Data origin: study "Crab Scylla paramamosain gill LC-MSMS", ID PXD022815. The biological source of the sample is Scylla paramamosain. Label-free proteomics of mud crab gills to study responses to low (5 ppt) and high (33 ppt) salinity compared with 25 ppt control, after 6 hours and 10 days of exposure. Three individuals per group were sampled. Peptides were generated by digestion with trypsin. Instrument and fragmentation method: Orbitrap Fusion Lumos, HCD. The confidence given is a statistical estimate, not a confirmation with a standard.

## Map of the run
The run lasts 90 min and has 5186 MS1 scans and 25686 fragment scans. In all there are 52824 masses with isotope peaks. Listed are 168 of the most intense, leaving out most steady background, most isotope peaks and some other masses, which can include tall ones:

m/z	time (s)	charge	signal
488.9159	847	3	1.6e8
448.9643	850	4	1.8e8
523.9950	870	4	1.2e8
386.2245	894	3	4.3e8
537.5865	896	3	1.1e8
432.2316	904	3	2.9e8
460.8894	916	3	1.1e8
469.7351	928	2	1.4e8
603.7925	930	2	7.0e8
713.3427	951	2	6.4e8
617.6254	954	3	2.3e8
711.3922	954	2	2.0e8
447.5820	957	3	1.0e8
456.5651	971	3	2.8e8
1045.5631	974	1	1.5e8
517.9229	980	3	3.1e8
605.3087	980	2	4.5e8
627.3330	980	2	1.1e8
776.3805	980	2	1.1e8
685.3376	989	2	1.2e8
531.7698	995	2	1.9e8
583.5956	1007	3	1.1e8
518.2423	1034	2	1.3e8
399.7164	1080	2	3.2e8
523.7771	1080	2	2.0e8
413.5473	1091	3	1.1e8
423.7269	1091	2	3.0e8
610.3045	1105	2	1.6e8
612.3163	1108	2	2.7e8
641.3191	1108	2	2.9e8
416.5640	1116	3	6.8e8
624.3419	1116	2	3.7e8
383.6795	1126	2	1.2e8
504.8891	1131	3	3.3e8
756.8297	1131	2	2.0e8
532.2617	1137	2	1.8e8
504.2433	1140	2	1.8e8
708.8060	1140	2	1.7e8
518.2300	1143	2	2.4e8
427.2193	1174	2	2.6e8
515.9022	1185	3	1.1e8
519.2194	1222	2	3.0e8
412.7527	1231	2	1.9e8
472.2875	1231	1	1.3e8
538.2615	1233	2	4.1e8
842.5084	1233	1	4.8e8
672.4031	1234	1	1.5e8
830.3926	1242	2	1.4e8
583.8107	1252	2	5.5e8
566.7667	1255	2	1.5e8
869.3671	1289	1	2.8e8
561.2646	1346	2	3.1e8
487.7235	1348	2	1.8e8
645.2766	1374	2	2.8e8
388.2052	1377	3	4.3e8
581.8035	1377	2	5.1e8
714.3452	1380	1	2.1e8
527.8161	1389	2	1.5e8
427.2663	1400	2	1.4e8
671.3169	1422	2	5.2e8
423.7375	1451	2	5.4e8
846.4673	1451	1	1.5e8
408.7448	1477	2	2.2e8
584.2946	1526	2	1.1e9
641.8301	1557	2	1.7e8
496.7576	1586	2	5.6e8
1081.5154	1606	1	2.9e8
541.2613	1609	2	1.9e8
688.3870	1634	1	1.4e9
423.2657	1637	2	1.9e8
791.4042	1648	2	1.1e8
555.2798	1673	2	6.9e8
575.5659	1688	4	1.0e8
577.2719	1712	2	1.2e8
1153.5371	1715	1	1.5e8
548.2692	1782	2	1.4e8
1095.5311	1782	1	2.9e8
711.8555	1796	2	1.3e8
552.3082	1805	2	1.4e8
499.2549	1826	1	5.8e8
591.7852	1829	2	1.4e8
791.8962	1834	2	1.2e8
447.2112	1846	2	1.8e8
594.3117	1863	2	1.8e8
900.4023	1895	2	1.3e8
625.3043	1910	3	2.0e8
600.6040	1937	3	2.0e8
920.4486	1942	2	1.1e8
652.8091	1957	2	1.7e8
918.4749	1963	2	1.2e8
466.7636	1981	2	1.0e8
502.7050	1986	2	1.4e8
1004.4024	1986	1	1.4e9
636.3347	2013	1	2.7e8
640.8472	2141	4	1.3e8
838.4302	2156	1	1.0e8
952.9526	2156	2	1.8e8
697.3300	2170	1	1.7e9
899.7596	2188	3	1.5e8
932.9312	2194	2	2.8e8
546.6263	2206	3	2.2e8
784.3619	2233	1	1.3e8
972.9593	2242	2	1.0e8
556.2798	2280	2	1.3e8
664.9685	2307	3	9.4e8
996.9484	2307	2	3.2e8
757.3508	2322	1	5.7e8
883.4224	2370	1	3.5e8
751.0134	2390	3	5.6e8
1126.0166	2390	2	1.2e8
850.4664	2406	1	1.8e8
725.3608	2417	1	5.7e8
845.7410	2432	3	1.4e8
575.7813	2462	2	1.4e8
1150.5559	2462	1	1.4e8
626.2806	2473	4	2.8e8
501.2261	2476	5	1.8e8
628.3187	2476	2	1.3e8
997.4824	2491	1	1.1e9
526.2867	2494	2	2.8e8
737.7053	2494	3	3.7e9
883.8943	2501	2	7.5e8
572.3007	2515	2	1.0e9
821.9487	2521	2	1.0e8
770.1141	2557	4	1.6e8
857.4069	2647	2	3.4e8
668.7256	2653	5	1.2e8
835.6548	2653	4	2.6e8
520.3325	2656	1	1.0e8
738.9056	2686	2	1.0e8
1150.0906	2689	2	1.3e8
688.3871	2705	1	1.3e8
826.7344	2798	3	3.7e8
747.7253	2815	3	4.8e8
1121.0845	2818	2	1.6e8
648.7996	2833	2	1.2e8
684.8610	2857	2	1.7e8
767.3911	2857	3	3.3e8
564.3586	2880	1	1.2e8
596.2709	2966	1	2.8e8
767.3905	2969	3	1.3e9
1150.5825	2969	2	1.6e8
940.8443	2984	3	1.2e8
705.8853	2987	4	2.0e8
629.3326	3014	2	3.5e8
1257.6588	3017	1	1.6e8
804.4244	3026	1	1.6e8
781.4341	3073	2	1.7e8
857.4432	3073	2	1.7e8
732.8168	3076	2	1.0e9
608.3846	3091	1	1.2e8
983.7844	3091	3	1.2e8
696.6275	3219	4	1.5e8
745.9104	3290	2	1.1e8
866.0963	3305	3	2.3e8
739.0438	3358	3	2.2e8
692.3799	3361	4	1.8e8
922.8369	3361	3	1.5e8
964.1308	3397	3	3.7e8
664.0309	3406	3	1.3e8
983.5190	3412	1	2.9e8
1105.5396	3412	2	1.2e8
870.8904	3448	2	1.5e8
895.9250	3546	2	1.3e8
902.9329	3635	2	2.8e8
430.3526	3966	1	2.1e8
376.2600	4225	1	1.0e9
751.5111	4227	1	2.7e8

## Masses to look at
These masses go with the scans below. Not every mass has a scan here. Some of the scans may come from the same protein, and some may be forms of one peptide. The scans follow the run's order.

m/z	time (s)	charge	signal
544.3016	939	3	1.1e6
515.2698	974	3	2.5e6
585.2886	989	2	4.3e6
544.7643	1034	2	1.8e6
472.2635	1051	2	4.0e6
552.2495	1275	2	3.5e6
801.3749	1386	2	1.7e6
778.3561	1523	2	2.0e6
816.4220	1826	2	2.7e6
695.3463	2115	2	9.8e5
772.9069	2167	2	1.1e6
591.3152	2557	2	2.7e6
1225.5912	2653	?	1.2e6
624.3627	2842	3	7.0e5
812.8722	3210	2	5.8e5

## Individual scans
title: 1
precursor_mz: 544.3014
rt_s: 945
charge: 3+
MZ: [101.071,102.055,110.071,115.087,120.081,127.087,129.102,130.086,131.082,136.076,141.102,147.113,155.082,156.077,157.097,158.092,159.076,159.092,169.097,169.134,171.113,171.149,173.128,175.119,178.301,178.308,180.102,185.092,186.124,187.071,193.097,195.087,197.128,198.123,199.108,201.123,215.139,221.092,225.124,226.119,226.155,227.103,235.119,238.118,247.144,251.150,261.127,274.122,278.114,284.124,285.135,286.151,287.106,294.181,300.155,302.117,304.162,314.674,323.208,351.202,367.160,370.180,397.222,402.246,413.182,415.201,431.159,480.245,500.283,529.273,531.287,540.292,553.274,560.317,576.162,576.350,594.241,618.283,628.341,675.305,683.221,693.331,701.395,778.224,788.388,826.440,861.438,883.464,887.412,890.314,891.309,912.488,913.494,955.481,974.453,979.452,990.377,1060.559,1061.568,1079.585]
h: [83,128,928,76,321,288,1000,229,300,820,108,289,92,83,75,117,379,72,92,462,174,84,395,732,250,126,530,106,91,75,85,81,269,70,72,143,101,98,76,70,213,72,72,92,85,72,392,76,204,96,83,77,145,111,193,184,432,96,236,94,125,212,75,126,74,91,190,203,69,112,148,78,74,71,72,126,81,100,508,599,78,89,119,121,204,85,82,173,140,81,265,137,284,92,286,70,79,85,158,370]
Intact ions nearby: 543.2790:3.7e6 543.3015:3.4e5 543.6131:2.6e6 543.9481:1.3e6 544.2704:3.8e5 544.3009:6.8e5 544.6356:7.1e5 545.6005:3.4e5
Proposed sequence: SAAPPKPVGPTPEVQR, 99%
From: Uncharacterized protein (O3P69_020269, A0AAW0TKJ5)
Matched peaks:
- imm(Q), 101.071
- imm(E), 102.055
- a2, 131.082
- y1-NH3, 158.092
- b2, 159.076
- y1, 175.119
- y2-NH3, 286.151
- y5^2+, 314.674
- y3, 402.246
- y4, 531.287
- y10^2+, 540.292
- y5, 628.341
- y13^2+, 701.395
- y7, 826.440
- y8, 883.464
- y10-H2O, 1061.568
- y10, 1079.585

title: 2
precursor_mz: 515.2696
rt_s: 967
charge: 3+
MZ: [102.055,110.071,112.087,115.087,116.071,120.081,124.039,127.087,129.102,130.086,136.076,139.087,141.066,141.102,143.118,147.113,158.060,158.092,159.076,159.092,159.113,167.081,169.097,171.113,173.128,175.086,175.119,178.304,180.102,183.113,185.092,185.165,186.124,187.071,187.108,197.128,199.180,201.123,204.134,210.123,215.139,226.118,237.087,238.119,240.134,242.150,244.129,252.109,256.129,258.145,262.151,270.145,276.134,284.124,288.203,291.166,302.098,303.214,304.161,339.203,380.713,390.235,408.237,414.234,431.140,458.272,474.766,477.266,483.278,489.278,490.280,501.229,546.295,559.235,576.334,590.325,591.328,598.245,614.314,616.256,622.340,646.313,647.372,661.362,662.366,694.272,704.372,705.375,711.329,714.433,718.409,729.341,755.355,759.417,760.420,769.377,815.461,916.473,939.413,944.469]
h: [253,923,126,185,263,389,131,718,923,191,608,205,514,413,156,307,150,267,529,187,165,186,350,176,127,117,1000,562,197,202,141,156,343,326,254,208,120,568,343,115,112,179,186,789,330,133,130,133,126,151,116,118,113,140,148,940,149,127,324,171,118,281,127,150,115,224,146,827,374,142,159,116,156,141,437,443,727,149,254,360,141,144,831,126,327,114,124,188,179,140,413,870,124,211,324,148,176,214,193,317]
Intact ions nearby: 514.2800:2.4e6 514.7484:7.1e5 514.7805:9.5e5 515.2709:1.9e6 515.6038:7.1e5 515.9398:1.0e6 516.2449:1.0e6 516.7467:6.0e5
Proposed sequence: IGKDEADPAAVSVSGK, 99%
From: Filamin-A (O3P69_013002, A0AAW0TTV3)
Matched peaks:
- imm(E), 102.055
- y1-H2O, 129.102
- y1-NH3, 130.086
- b3-H2O^2+, 141.102
- a2, 143.118
- y1, 147.113
- b2, 171.113
- y2-H2O, 186.124
- y2-NH3, 187.108
- y2, 204.134
- internal-VSG-H2O, 226.118
- internal-PAA, 240.134
- internal-AAV, 242.150
- internal-VSG, 244.129
- internal-AVS, 258.145
- internal-ADP, 284.124
- y3, 291.166
- internal-PAAV, 339.203
- y4, 390.235
- y9^2+, 408.237
- b4, 414.234
- internal-DEAD, 431.140
- y5, 477.266
- y6, 576.334
- b6, 614.314
- y7, 647.372
- b7-H2O, 711.329
- y8, 718.409
- b7, 729.341
- y9, 815.461

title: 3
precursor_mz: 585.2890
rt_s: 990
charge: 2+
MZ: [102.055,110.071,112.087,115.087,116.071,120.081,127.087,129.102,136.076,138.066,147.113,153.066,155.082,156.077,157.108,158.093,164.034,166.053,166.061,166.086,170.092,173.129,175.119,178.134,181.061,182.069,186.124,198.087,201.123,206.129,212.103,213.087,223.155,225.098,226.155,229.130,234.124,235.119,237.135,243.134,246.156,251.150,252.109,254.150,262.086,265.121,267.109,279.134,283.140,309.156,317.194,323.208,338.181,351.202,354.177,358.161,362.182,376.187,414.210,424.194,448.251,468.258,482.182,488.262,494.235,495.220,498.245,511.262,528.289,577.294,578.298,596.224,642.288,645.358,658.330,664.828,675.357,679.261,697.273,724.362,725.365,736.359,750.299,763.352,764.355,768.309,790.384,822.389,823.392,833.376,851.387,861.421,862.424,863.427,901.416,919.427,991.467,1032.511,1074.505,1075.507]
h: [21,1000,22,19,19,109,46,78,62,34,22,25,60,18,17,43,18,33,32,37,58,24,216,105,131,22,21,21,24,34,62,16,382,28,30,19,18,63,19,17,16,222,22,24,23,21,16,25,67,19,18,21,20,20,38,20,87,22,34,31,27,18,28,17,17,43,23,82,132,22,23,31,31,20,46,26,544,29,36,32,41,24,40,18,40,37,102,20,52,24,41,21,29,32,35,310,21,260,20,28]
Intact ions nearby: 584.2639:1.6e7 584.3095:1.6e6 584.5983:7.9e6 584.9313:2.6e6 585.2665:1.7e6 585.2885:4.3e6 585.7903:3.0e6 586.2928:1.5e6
Proposed sequence: HLEDFPNAAR, 99%
From: Proteasome subunit alpha type (O3P69_001693, A0AAW0V3U1)
Matched peaks:
- imm(E), 102.055
- imm(H), 110.071
- imm(R-NH3), 112.087
- imm(F), 120.081
- y1-H2O, 157.108
- y1-NH3, 158.093
- y1, 175.119
- internal-PN, 212.103
- a2, 223.155
- y2-NH3, 229.130
- internal-LE, 243.134
- y2, 246.156
- b2, 251.150
- internal-PNA, 283.140
- y3, 317.194
- y6^2+, 338.181
- internal-PNAA, 354.177
- internal-LED, 358.161
- b3-H2O, 362.182
- y4-NH3, 414.210
- b4, 495.220
- y5-NH3, 511.262
- y5, 528.289
- b5, 642.288
- y6-NH3, 658.330
- y6, 675.357
- y7, 790.384
- y8-H2O, 901.416
- y8, 919.427
- y9, 1032.511

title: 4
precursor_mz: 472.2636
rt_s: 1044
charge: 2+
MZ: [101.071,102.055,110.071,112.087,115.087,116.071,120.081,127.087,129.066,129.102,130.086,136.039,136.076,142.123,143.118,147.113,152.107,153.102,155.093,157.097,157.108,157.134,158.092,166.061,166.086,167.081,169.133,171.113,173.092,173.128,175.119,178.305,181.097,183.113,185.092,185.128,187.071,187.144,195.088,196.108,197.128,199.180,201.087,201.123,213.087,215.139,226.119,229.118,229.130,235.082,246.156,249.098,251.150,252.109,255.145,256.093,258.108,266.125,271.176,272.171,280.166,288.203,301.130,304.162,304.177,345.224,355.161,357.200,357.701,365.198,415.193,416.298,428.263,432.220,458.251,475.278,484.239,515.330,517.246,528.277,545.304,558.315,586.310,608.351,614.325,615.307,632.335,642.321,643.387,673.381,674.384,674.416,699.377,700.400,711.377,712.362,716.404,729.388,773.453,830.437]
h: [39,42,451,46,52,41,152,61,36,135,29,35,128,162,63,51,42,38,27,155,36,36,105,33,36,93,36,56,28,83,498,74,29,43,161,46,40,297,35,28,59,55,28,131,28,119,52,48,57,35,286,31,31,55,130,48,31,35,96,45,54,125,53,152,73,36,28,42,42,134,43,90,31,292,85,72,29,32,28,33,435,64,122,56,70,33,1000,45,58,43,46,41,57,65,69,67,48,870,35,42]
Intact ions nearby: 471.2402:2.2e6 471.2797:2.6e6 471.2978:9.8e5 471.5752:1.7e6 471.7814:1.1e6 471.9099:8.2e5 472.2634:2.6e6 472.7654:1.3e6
Proposed sequence: ITPSLGEAR, 99%
From: Filamin-A (O3P69_013002, A0AAW0TTV3)
Matched peaks:
- imm(E), 102.055
- imm(R-NH3), 112.087
- internal-LG-CO, 143.118
- internal-PS-CO, 157.097
- y1-H2O, 157.108
- y1-NH3, 158.092
- internal-PS-H2O, 167.081
- internal-LG, 171.113
- internal-EA-CO, 173.092
- internal-SL-CO, 173.128
- y1, 175.119
- internal-SL-H2O, 183.113
- internal-PS, 185.092
- internal-GE, 187.071
- a2, 187.144
- b2-H2O, 197.128
- internal-EA, 201.087
- internal-SL, 201.123
- b2, 215.139
- y2-NH3, 229.130
- y2, 246.156
- internal-GEA, 258.108
- y7^2+, 365.198
- y4-NH3, 415.193
- y4, 432.220
- internal-PSLGE, 484.239
- y5-NH3, 528.277
- y5, 545.304
- y6-H2O, 614.325
- y6-NH3, 615.307
- y6, 632.335
- y7-H2O, 711.377
- y7-NH3, 712.362
- y7, 729.388
- y8, 830.437

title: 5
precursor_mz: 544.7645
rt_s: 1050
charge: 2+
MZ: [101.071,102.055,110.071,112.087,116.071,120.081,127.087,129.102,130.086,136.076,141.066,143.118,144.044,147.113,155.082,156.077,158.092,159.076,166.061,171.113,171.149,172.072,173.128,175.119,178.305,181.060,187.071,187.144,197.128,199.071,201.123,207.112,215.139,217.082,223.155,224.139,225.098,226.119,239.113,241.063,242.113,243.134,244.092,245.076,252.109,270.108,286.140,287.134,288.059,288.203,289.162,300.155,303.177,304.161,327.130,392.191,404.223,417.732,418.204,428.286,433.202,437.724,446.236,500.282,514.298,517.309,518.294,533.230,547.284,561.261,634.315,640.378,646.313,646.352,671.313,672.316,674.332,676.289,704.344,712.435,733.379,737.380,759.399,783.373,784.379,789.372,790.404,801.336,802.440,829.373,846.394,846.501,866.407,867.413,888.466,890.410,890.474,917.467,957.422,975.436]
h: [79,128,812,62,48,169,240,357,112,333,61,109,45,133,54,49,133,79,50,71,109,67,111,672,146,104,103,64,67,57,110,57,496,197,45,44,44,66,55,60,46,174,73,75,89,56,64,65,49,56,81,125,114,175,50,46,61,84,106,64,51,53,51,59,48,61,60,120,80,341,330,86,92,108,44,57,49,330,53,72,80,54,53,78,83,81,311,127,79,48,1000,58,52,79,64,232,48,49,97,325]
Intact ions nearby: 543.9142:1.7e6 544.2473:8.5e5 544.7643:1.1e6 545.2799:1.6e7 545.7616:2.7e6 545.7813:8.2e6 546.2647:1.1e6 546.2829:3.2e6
Proposed sequence: LEGLDQEER, 99%
From: Proteasome subunit alpha type (O3P69_001693, A0AAW0V3U1)
Matched peaks:
- imm(Q), 101.071
- imm(E), 102.055
- imm(R-NH3), 112.087
- y1-NH3, 158.092
- y1, 175.119
- a2, 215.139
- b2, 243.134
- internal-GLD, 286.140
- y2-NH3, 287.134
- b3, 300.155
- y2, 304.161
- y3, 433.202
- y4, 561.261
- y5, 676.289
- y6, 789.372
- y7-NH3, 829.373
- y7, 846.394
- y8-H2O, 957.422
- y8, 975.436

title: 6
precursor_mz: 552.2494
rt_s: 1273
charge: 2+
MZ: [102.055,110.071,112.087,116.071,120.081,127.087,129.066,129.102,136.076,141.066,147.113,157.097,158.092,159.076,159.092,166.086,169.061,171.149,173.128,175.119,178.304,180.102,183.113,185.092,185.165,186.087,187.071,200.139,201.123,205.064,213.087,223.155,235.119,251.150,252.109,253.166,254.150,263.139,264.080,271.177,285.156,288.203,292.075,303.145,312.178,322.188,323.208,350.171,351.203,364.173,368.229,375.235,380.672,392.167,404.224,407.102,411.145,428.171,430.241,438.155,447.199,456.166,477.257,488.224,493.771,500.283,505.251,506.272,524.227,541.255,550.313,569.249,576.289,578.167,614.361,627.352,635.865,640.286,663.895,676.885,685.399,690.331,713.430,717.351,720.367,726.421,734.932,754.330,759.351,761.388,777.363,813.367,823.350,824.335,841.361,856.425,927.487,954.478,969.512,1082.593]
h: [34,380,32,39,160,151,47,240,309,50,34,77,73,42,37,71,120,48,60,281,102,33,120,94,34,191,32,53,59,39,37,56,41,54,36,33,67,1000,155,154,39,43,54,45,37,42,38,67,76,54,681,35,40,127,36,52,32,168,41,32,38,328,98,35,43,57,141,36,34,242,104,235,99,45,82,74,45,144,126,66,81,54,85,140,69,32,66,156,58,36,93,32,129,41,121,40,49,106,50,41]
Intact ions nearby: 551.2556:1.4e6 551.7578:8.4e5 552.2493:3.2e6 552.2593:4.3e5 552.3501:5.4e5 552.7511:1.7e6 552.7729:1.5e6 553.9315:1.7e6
Proposed sequence: M[Oxidation]GNHIANSPF, 99%
From: Filamin-A (O3P69_013002, A0AAW0TTV3)
Matched peaks:
- imm(H), 110.071
- imm(F), 120.081
- b2-CH4SO, 141.066
- y1, 166.086
- b2, 205.064
- y2, 263.139
- internal-HIA, 322.188
- y3, 350.171
- b4-CH4SO, 392.167
- a4, 428.171
- b4-H2O, 438.155
- b4, 456.166
- b5-CH4SO, 505.251
- a5, 541.255
- b5, 569.249
- b6-CH4SO, 576.289
- b6, 640.286
- b7-CH4SO, 690.331
- b7, 754.330
- b8-CH4SO, 777.363
- a8, 813.367
- b8-H2O, 823.350
- b8-NH3, 824.335
- b8, 841.361

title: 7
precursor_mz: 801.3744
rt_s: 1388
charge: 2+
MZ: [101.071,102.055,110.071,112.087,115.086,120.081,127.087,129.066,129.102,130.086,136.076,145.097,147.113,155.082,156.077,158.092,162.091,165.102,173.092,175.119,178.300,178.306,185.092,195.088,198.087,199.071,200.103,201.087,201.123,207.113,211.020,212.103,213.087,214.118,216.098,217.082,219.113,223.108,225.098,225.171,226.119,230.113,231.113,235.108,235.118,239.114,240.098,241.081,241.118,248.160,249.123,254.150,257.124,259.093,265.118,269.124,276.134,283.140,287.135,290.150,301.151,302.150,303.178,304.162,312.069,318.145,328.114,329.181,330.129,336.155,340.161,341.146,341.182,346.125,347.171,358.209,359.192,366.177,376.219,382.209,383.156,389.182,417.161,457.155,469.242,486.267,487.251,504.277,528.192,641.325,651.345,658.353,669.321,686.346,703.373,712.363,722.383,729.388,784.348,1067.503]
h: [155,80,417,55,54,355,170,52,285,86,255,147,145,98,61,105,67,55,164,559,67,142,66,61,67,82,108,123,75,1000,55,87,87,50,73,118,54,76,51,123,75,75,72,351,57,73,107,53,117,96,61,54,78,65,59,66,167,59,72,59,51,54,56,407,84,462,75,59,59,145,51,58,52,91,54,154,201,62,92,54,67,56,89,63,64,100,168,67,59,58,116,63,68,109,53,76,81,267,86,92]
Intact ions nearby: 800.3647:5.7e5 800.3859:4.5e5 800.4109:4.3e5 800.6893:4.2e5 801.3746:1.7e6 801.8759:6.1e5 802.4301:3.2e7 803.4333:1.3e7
Proposed sequence: SFTAQSEEAFQQTK, 99%
From: Filamin-A (O3P69_013002, A0AAW0TTV3)
Matched peaks:
- imm(Q), 101.071
- imm(E), 102.055
- imm(F), 120.081
- y1-H2O, 129.102
- y1-NH3, 130.086
- y1, 147.113
- a2, 207.113
- b2, 235.108
- y2, 248.160
- internal-AQS-H2O, 269.124
- internal-TAQ-H2O, 283.140
- internal-AQS, 287.135
- internal-TAQ, 301.151
- b3-H2O, 318.145
- internal-SEE-H2O, 328.114
- internal-EEA, 330.129
- b3, 336.155
- internal-SEE, 346.125
- internal-AFQ, 347.171
- y3-H2O, 358.209
- y3-NH3, 359.192
- y3, 376.219
- b4-H2O, 389.182
- internal-SEEA, 417.161
- y4-H2O, 486.267
- y4-NH3, 487.251
- y4, 504.277
- y5, 651.345
- y6, 722.383
- y9, 1067.503

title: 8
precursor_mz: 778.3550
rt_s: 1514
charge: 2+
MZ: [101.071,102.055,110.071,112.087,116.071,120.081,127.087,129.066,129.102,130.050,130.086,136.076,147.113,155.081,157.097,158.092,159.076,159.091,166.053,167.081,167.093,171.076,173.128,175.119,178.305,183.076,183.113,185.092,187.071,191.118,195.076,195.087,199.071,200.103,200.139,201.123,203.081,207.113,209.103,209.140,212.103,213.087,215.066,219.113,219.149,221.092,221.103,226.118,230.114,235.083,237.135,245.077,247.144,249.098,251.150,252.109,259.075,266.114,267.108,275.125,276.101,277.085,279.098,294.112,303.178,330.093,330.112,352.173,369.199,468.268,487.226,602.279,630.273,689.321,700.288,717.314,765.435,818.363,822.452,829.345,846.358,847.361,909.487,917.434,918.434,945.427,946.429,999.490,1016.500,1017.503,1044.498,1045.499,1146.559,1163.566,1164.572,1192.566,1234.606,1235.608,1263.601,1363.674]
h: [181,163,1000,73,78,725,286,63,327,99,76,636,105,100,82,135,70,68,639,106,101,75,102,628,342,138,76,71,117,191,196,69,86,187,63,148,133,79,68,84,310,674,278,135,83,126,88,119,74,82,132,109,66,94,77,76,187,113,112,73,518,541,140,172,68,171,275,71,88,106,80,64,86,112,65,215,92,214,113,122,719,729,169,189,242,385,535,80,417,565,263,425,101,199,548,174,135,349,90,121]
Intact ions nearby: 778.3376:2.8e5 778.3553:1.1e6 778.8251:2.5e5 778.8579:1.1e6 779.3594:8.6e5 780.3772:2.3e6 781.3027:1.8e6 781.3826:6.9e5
Proposed sequence: ESNRTEEVVFAQM[Oxidation], 99%
From: Triosephosphate isomerase (A0A1L5YRA2)
Matched peaks:
- imm(Q), 101.071
- a1, 102.055
- imm(R-NH3), 112.087
- imm(F), 120.081
- y1, 166.053
- b2-H2O, 199.071
- y2-CH4SO, 230.114
- y2-H2O, 276.101
- y2-NH3, 277.085
- y2, 294.112
- b4, 487.226
- a6, 689.321
- b6-NH3, 700.288
- b6, 717.314
- a7, 818.363
- b7, 846.358
- b7 isotope, 847.361
- a8, 917.434
- b8, 945.427
- a9, 1016.500
- b9, 1044.498

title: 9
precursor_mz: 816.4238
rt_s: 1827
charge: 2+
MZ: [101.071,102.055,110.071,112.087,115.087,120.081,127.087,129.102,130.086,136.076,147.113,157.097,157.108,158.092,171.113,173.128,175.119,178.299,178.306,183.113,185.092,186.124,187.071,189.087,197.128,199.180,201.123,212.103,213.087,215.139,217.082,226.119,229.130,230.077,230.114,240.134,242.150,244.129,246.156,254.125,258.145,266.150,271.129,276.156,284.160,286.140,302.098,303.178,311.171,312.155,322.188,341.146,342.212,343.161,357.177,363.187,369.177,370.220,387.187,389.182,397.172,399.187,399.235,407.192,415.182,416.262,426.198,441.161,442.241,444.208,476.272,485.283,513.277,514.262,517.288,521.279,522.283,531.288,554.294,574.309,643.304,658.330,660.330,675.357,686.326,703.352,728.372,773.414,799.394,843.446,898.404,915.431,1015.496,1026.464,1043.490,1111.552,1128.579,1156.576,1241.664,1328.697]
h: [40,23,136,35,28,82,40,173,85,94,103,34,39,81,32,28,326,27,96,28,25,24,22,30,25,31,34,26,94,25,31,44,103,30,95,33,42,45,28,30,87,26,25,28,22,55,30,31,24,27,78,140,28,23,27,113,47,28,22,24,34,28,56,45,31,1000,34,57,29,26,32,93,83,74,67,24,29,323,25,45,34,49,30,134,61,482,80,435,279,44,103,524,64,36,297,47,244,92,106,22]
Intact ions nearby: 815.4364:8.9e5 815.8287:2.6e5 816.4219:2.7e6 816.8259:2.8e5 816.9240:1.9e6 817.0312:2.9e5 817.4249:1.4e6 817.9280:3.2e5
Proposed sequence: RNVFGEPDQLISEK, 99%
From: Triosephosphate isomerase (A0A1L5YRA2)
Matched peaks:
- imm(Q), 101.071
- imm(E), 102.055
- imm(R-NH3), 112.087
- imm(F), 120.081
- y1-H2O, 129.102
- y1-NH3, 130.086
- y1, 147.113
- b2-NH3, 254.125
- y2-H2O, 258.145
- y2, 276.156
- internal-PDQ, 341.146
- internal-DQL, 357.177
- y3, 363.187
- b3, 370.220
- y4, 476.272
- b4, 517.288
- b5, 574.309
- a6, 675.357
- b6-NH3, 686.326
- b6, 703.352
- b8-NH3, 898.404
- b8, 915.431
- a9, 1015.496
- b9-NH3, 1026.464
- b9, 1043.490
- a10, 1128.579
- b10, 1156.576

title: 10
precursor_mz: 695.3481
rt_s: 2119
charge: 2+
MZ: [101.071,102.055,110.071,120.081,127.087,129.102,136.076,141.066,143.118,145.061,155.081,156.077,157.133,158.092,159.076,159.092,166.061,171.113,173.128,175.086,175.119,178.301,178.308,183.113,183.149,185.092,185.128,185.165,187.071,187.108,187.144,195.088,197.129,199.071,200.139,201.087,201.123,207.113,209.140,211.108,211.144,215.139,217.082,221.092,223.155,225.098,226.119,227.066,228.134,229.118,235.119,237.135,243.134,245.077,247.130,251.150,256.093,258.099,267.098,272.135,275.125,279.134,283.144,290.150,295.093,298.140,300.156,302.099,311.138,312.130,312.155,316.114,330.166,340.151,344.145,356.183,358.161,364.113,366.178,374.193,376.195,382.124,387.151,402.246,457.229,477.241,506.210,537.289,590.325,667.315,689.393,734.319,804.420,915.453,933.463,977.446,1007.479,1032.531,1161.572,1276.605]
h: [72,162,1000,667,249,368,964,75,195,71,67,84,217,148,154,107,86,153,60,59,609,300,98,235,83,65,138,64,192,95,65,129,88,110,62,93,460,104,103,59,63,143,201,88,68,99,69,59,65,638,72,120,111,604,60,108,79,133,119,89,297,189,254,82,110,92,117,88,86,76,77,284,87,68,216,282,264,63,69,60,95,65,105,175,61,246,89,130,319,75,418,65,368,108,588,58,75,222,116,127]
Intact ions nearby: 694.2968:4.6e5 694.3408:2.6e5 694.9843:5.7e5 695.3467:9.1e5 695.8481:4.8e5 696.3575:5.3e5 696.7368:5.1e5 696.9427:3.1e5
Proposed sequence: LDEVEDVLTSNR, 99%
From: Complex I-49kD (O3P69_011595, A0AAW0T8G9)
Matched peaks:
- imm(E), 102.055
- y1-NH3, 158.092
- y1, 175.119
- a2, 201.123
- b2-H2O, 211.108
- b2, 229.118
- y2-NH3, 272.135
- a3, 330.166
- b3-H2O, 340.151
- internal-DEV, 344.145
- b3, 358.161
- y3, 376.195
- b4, 457.229
- y4, 477.241
- y5, 590.325
- y6, 689.393
- y7, 804.420
- y8-H2O, 915.453
- y8, 933.463
- y9, 1032.531
- y10, 1161.572
- y11, 1276.605

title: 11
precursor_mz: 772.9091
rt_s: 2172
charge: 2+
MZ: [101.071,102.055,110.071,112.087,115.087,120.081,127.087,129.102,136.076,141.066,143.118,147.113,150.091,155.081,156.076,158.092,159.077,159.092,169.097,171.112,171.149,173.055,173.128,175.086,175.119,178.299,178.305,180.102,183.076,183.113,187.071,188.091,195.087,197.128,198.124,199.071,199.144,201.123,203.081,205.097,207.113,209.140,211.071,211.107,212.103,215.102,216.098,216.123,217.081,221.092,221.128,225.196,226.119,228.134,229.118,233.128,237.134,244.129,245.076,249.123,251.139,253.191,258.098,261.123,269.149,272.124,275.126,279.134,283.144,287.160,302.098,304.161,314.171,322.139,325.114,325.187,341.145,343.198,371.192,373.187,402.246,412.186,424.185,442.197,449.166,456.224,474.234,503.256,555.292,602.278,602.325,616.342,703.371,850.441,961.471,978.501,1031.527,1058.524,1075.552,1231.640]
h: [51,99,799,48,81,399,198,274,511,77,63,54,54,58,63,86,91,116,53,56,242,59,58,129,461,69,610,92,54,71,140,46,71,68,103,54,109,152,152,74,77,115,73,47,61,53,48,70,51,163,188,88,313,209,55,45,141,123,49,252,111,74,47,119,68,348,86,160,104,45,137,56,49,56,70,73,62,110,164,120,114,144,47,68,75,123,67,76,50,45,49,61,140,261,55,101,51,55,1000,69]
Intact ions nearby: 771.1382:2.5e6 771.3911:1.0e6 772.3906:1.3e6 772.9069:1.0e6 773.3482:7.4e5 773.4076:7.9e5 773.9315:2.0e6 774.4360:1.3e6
Proposed sequence: VVDGVPQFTVAQER, 99%
From: Uncharacterized protein (O3P69_020269, A0AAW0TKJ5)
Matched peaks:
- imm(Q), 101.071
- imm(E), 102.055
- imm(R-NH3), 112.087
- imm(F), 120.081
- y1-NH3, 158.092
- a2, 171.149
- y1, 175.119
- b2, 199.144
- internal-VDG, 272.124
- y2, 304.161
- b3, 314.171
- internal-VPQ, 325.187
- a4, 343.198
- b4, 371.192
- internal-PQF, 373.187
- internal-PQFT, 474.234
- y4, 503.256
- y5, 602.325
- y6, 703.371
- y7, 850.441
- y8-NH3, 961.471
- y8, 978.501
- y9-NH3, 1058.524
- y9, 1075.552
- y11, 1231.640

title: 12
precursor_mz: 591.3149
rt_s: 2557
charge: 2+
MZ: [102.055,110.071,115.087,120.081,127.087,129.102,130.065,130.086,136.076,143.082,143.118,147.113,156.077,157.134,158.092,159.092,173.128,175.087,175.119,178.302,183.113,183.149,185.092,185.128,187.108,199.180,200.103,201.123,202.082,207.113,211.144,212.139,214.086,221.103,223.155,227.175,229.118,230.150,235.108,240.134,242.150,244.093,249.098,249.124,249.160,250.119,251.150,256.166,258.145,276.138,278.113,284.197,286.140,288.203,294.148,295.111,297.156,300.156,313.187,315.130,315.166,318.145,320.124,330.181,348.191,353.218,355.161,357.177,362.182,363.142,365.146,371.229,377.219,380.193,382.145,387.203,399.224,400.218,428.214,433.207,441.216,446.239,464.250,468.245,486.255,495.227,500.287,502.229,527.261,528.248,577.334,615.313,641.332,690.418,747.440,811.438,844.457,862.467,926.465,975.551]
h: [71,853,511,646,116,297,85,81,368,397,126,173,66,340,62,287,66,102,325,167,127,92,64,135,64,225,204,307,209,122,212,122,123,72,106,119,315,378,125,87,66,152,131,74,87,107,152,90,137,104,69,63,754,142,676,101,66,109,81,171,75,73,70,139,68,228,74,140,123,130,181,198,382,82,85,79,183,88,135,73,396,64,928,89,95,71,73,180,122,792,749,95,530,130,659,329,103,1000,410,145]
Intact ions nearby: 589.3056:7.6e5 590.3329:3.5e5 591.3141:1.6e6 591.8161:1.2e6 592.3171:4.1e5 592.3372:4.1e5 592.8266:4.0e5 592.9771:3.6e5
Proposed sequence: AAIDGIISFM[Oxidation]K, 99%
From: Triosephosphate isomerase (A0A1L5YRA2)
Matched peaks:
- a2, 115.087
- imm(F), 120.081
- y1-H2O, 129.102
- y1-NH3, 130.086
- b2, 143.082
- y1, 147.113
- y2-CH4SO, 230.150
- b3, 256.166
- y2-H2O, 276.138
- internal-GII, 284.197
- internal-IDG, 286.140
- y2, 294.148
- internal-AID, 300.156
- internal-ISF-H2O, 330.181
- internal-ISF, 348.191
- internal-AIDG, 357.177
- internal-GIIS, 371.229
- y3-CH4SO, 377.219
- internal-SFM[Oxidation], 382.145
- internal-IDGI, 399.224
- a5, 400.218
- b5, 428.214
- y3, 441.216
- y4-CH4SO, 464.250
- internal-ISFM[Oxidation], 495.227
- y4, 528.248
- y5-CH4SO, 577.334
- y5, 641.332
- y6-CH4SO, 690.418
- y7-CH4SO, 747.440
- y7, 811.438
- y8-CH4SO, 862.467
- y8, 926.465
- y9-CH4SO, 975.551

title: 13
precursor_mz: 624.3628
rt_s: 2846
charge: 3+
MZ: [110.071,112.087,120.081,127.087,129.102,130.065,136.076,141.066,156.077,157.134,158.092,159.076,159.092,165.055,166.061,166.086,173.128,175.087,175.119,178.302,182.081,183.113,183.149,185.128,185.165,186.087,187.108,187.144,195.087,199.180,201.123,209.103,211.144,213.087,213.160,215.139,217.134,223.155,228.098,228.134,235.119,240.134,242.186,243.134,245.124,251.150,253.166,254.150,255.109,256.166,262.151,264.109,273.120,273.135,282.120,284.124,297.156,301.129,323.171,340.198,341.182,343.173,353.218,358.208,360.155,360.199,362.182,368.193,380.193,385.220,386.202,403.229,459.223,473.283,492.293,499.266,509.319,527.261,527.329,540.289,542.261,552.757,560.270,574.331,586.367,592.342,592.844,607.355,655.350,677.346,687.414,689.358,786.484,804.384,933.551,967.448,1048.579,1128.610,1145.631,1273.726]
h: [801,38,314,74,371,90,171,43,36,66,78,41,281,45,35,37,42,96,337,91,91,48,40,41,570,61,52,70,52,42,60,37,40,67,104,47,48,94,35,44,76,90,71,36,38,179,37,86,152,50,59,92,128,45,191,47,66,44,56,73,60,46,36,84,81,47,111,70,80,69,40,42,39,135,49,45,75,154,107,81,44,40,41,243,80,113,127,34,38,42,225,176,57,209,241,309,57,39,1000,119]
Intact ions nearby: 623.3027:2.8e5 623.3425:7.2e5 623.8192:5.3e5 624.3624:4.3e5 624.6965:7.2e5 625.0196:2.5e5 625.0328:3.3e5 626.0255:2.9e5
Proposed sequence: LVGGASLKPDFVTIINAR, 99%
From: Triosephosphate isomerase (A0A1L5YRA2)
Matched peaks:
- imm(R-NH3), 112.087
- imm(F), 120.081
- y1-NH3, 158.092
- y1, 175.119
- a2, 185.165
- internal-GGA, 186.087
- b2, 213.160
- a3, 242.186
- internal-GGAS, 273.120
- internal-KPD, 341.182
- y3-NH3, 343.173
- internal-PDF, 360.155
- y3, 360.199
- internal-PDFV, 459.223
- y4, 473.283
- internal-PDFVT, 560.270
- y5, 586.367
- y6, 687.414
- y7, 786.484
- y8, 933.551
- y9, 1048.579
- y10-NH3, 1128.610
- y10, 1145.631
- y11, 1273.726

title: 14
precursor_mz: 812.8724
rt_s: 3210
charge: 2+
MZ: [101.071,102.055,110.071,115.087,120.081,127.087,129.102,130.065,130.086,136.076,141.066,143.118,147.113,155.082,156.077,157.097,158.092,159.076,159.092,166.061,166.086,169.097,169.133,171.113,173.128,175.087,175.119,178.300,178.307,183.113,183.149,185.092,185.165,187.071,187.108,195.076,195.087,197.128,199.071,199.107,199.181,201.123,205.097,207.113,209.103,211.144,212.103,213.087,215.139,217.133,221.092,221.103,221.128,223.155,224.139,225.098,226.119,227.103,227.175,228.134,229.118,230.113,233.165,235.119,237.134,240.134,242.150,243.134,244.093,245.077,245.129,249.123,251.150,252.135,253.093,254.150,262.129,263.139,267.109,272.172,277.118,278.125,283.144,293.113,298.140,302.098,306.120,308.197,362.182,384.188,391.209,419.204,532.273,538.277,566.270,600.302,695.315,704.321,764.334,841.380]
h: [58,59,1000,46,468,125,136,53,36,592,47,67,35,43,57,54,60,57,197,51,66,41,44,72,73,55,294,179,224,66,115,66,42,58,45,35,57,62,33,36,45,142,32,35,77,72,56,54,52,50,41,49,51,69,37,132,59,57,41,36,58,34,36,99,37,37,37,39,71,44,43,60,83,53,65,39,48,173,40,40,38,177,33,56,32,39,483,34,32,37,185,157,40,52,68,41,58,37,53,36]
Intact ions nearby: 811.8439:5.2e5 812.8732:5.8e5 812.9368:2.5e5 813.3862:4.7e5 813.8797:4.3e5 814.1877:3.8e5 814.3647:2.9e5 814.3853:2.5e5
Proposed sequence: no reliable match

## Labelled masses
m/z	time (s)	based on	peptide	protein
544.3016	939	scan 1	SAAPPKPVGPTPEVQR	Uncharacterized protein (A0AAW0TKJ5)
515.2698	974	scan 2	IGKDEADPAAVSVSGK	Filamin-A (A0AAW0TTV3)
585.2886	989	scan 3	HLEDFPNAAR	Proteasome subunit alpha type (A0AAW0V3U1)
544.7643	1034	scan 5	LEGLDQEER	Proteasome subunit alpha type (A0AAW0V3U1)
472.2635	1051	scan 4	ITPSLGEAR	Filamin-A (A0AAW0TTV3)
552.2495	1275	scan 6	M[Oxidation]GNHIANSPF	Filamin-A (A0AAW0TTV3)
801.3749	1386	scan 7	SFTAQSEEAFQQTK	Filamin-A (A0AAW0TTV3)
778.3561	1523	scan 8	ESNRTEEVVFAQM[Oxidation]	Triosephosphate isomerase (A0A1L5YRA2)
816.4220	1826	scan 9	RNVFGEPDQLISEK	Triosephosphate isomerase (A0A1L5YRA2)
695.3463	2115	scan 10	LDEVEDVLTSNR	Complex I-49kD (A0AAW0T8G9)
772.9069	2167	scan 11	VVDGVPQFTVAQER	Uncharacterized protein (A0AAW0TKJ5)
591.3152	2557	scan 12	AAIDGIISFM[Oxidation]K	Triosephosphate isomerase (A0A1L5YRA2)
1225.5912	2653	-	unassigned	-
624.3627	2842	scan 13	LVGGASLKPDFVTIINAR	Triosephosphate isomerase (A0A1L5YRA2)
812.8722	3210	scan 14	unassigned	-

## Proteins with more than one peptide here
- Scans 1 and 11: 2 peptides of Uncharacterized protein (O3P69_020269, A0AAW0TKJ5). These scans cover residues 353-366 and 422-437 of its 1414 residues.
- Scans 2, 4, 6 and 7: 4 peptides of Filamin-A (O3P69_013002, A0AAW0TTV3). These scans cover residues 370-383, 643-652, 944-952 and 1039-1054 of its 1265 residues.
- Scans 3 and 5: 2 peptides of Proteasome subunit alpha type (O3P69_001693, A0AAW0V3U1). These scans cover residues 175-184 and 233-241 of its 283 residues.
- Scans 8, 9, 12 and 13: 4 peptides of Triosephosphate isomerase (A0A1L5YRA2). These scans cover residues 20-30, 99-112, 135-147 and 230-247 of its 248 residues.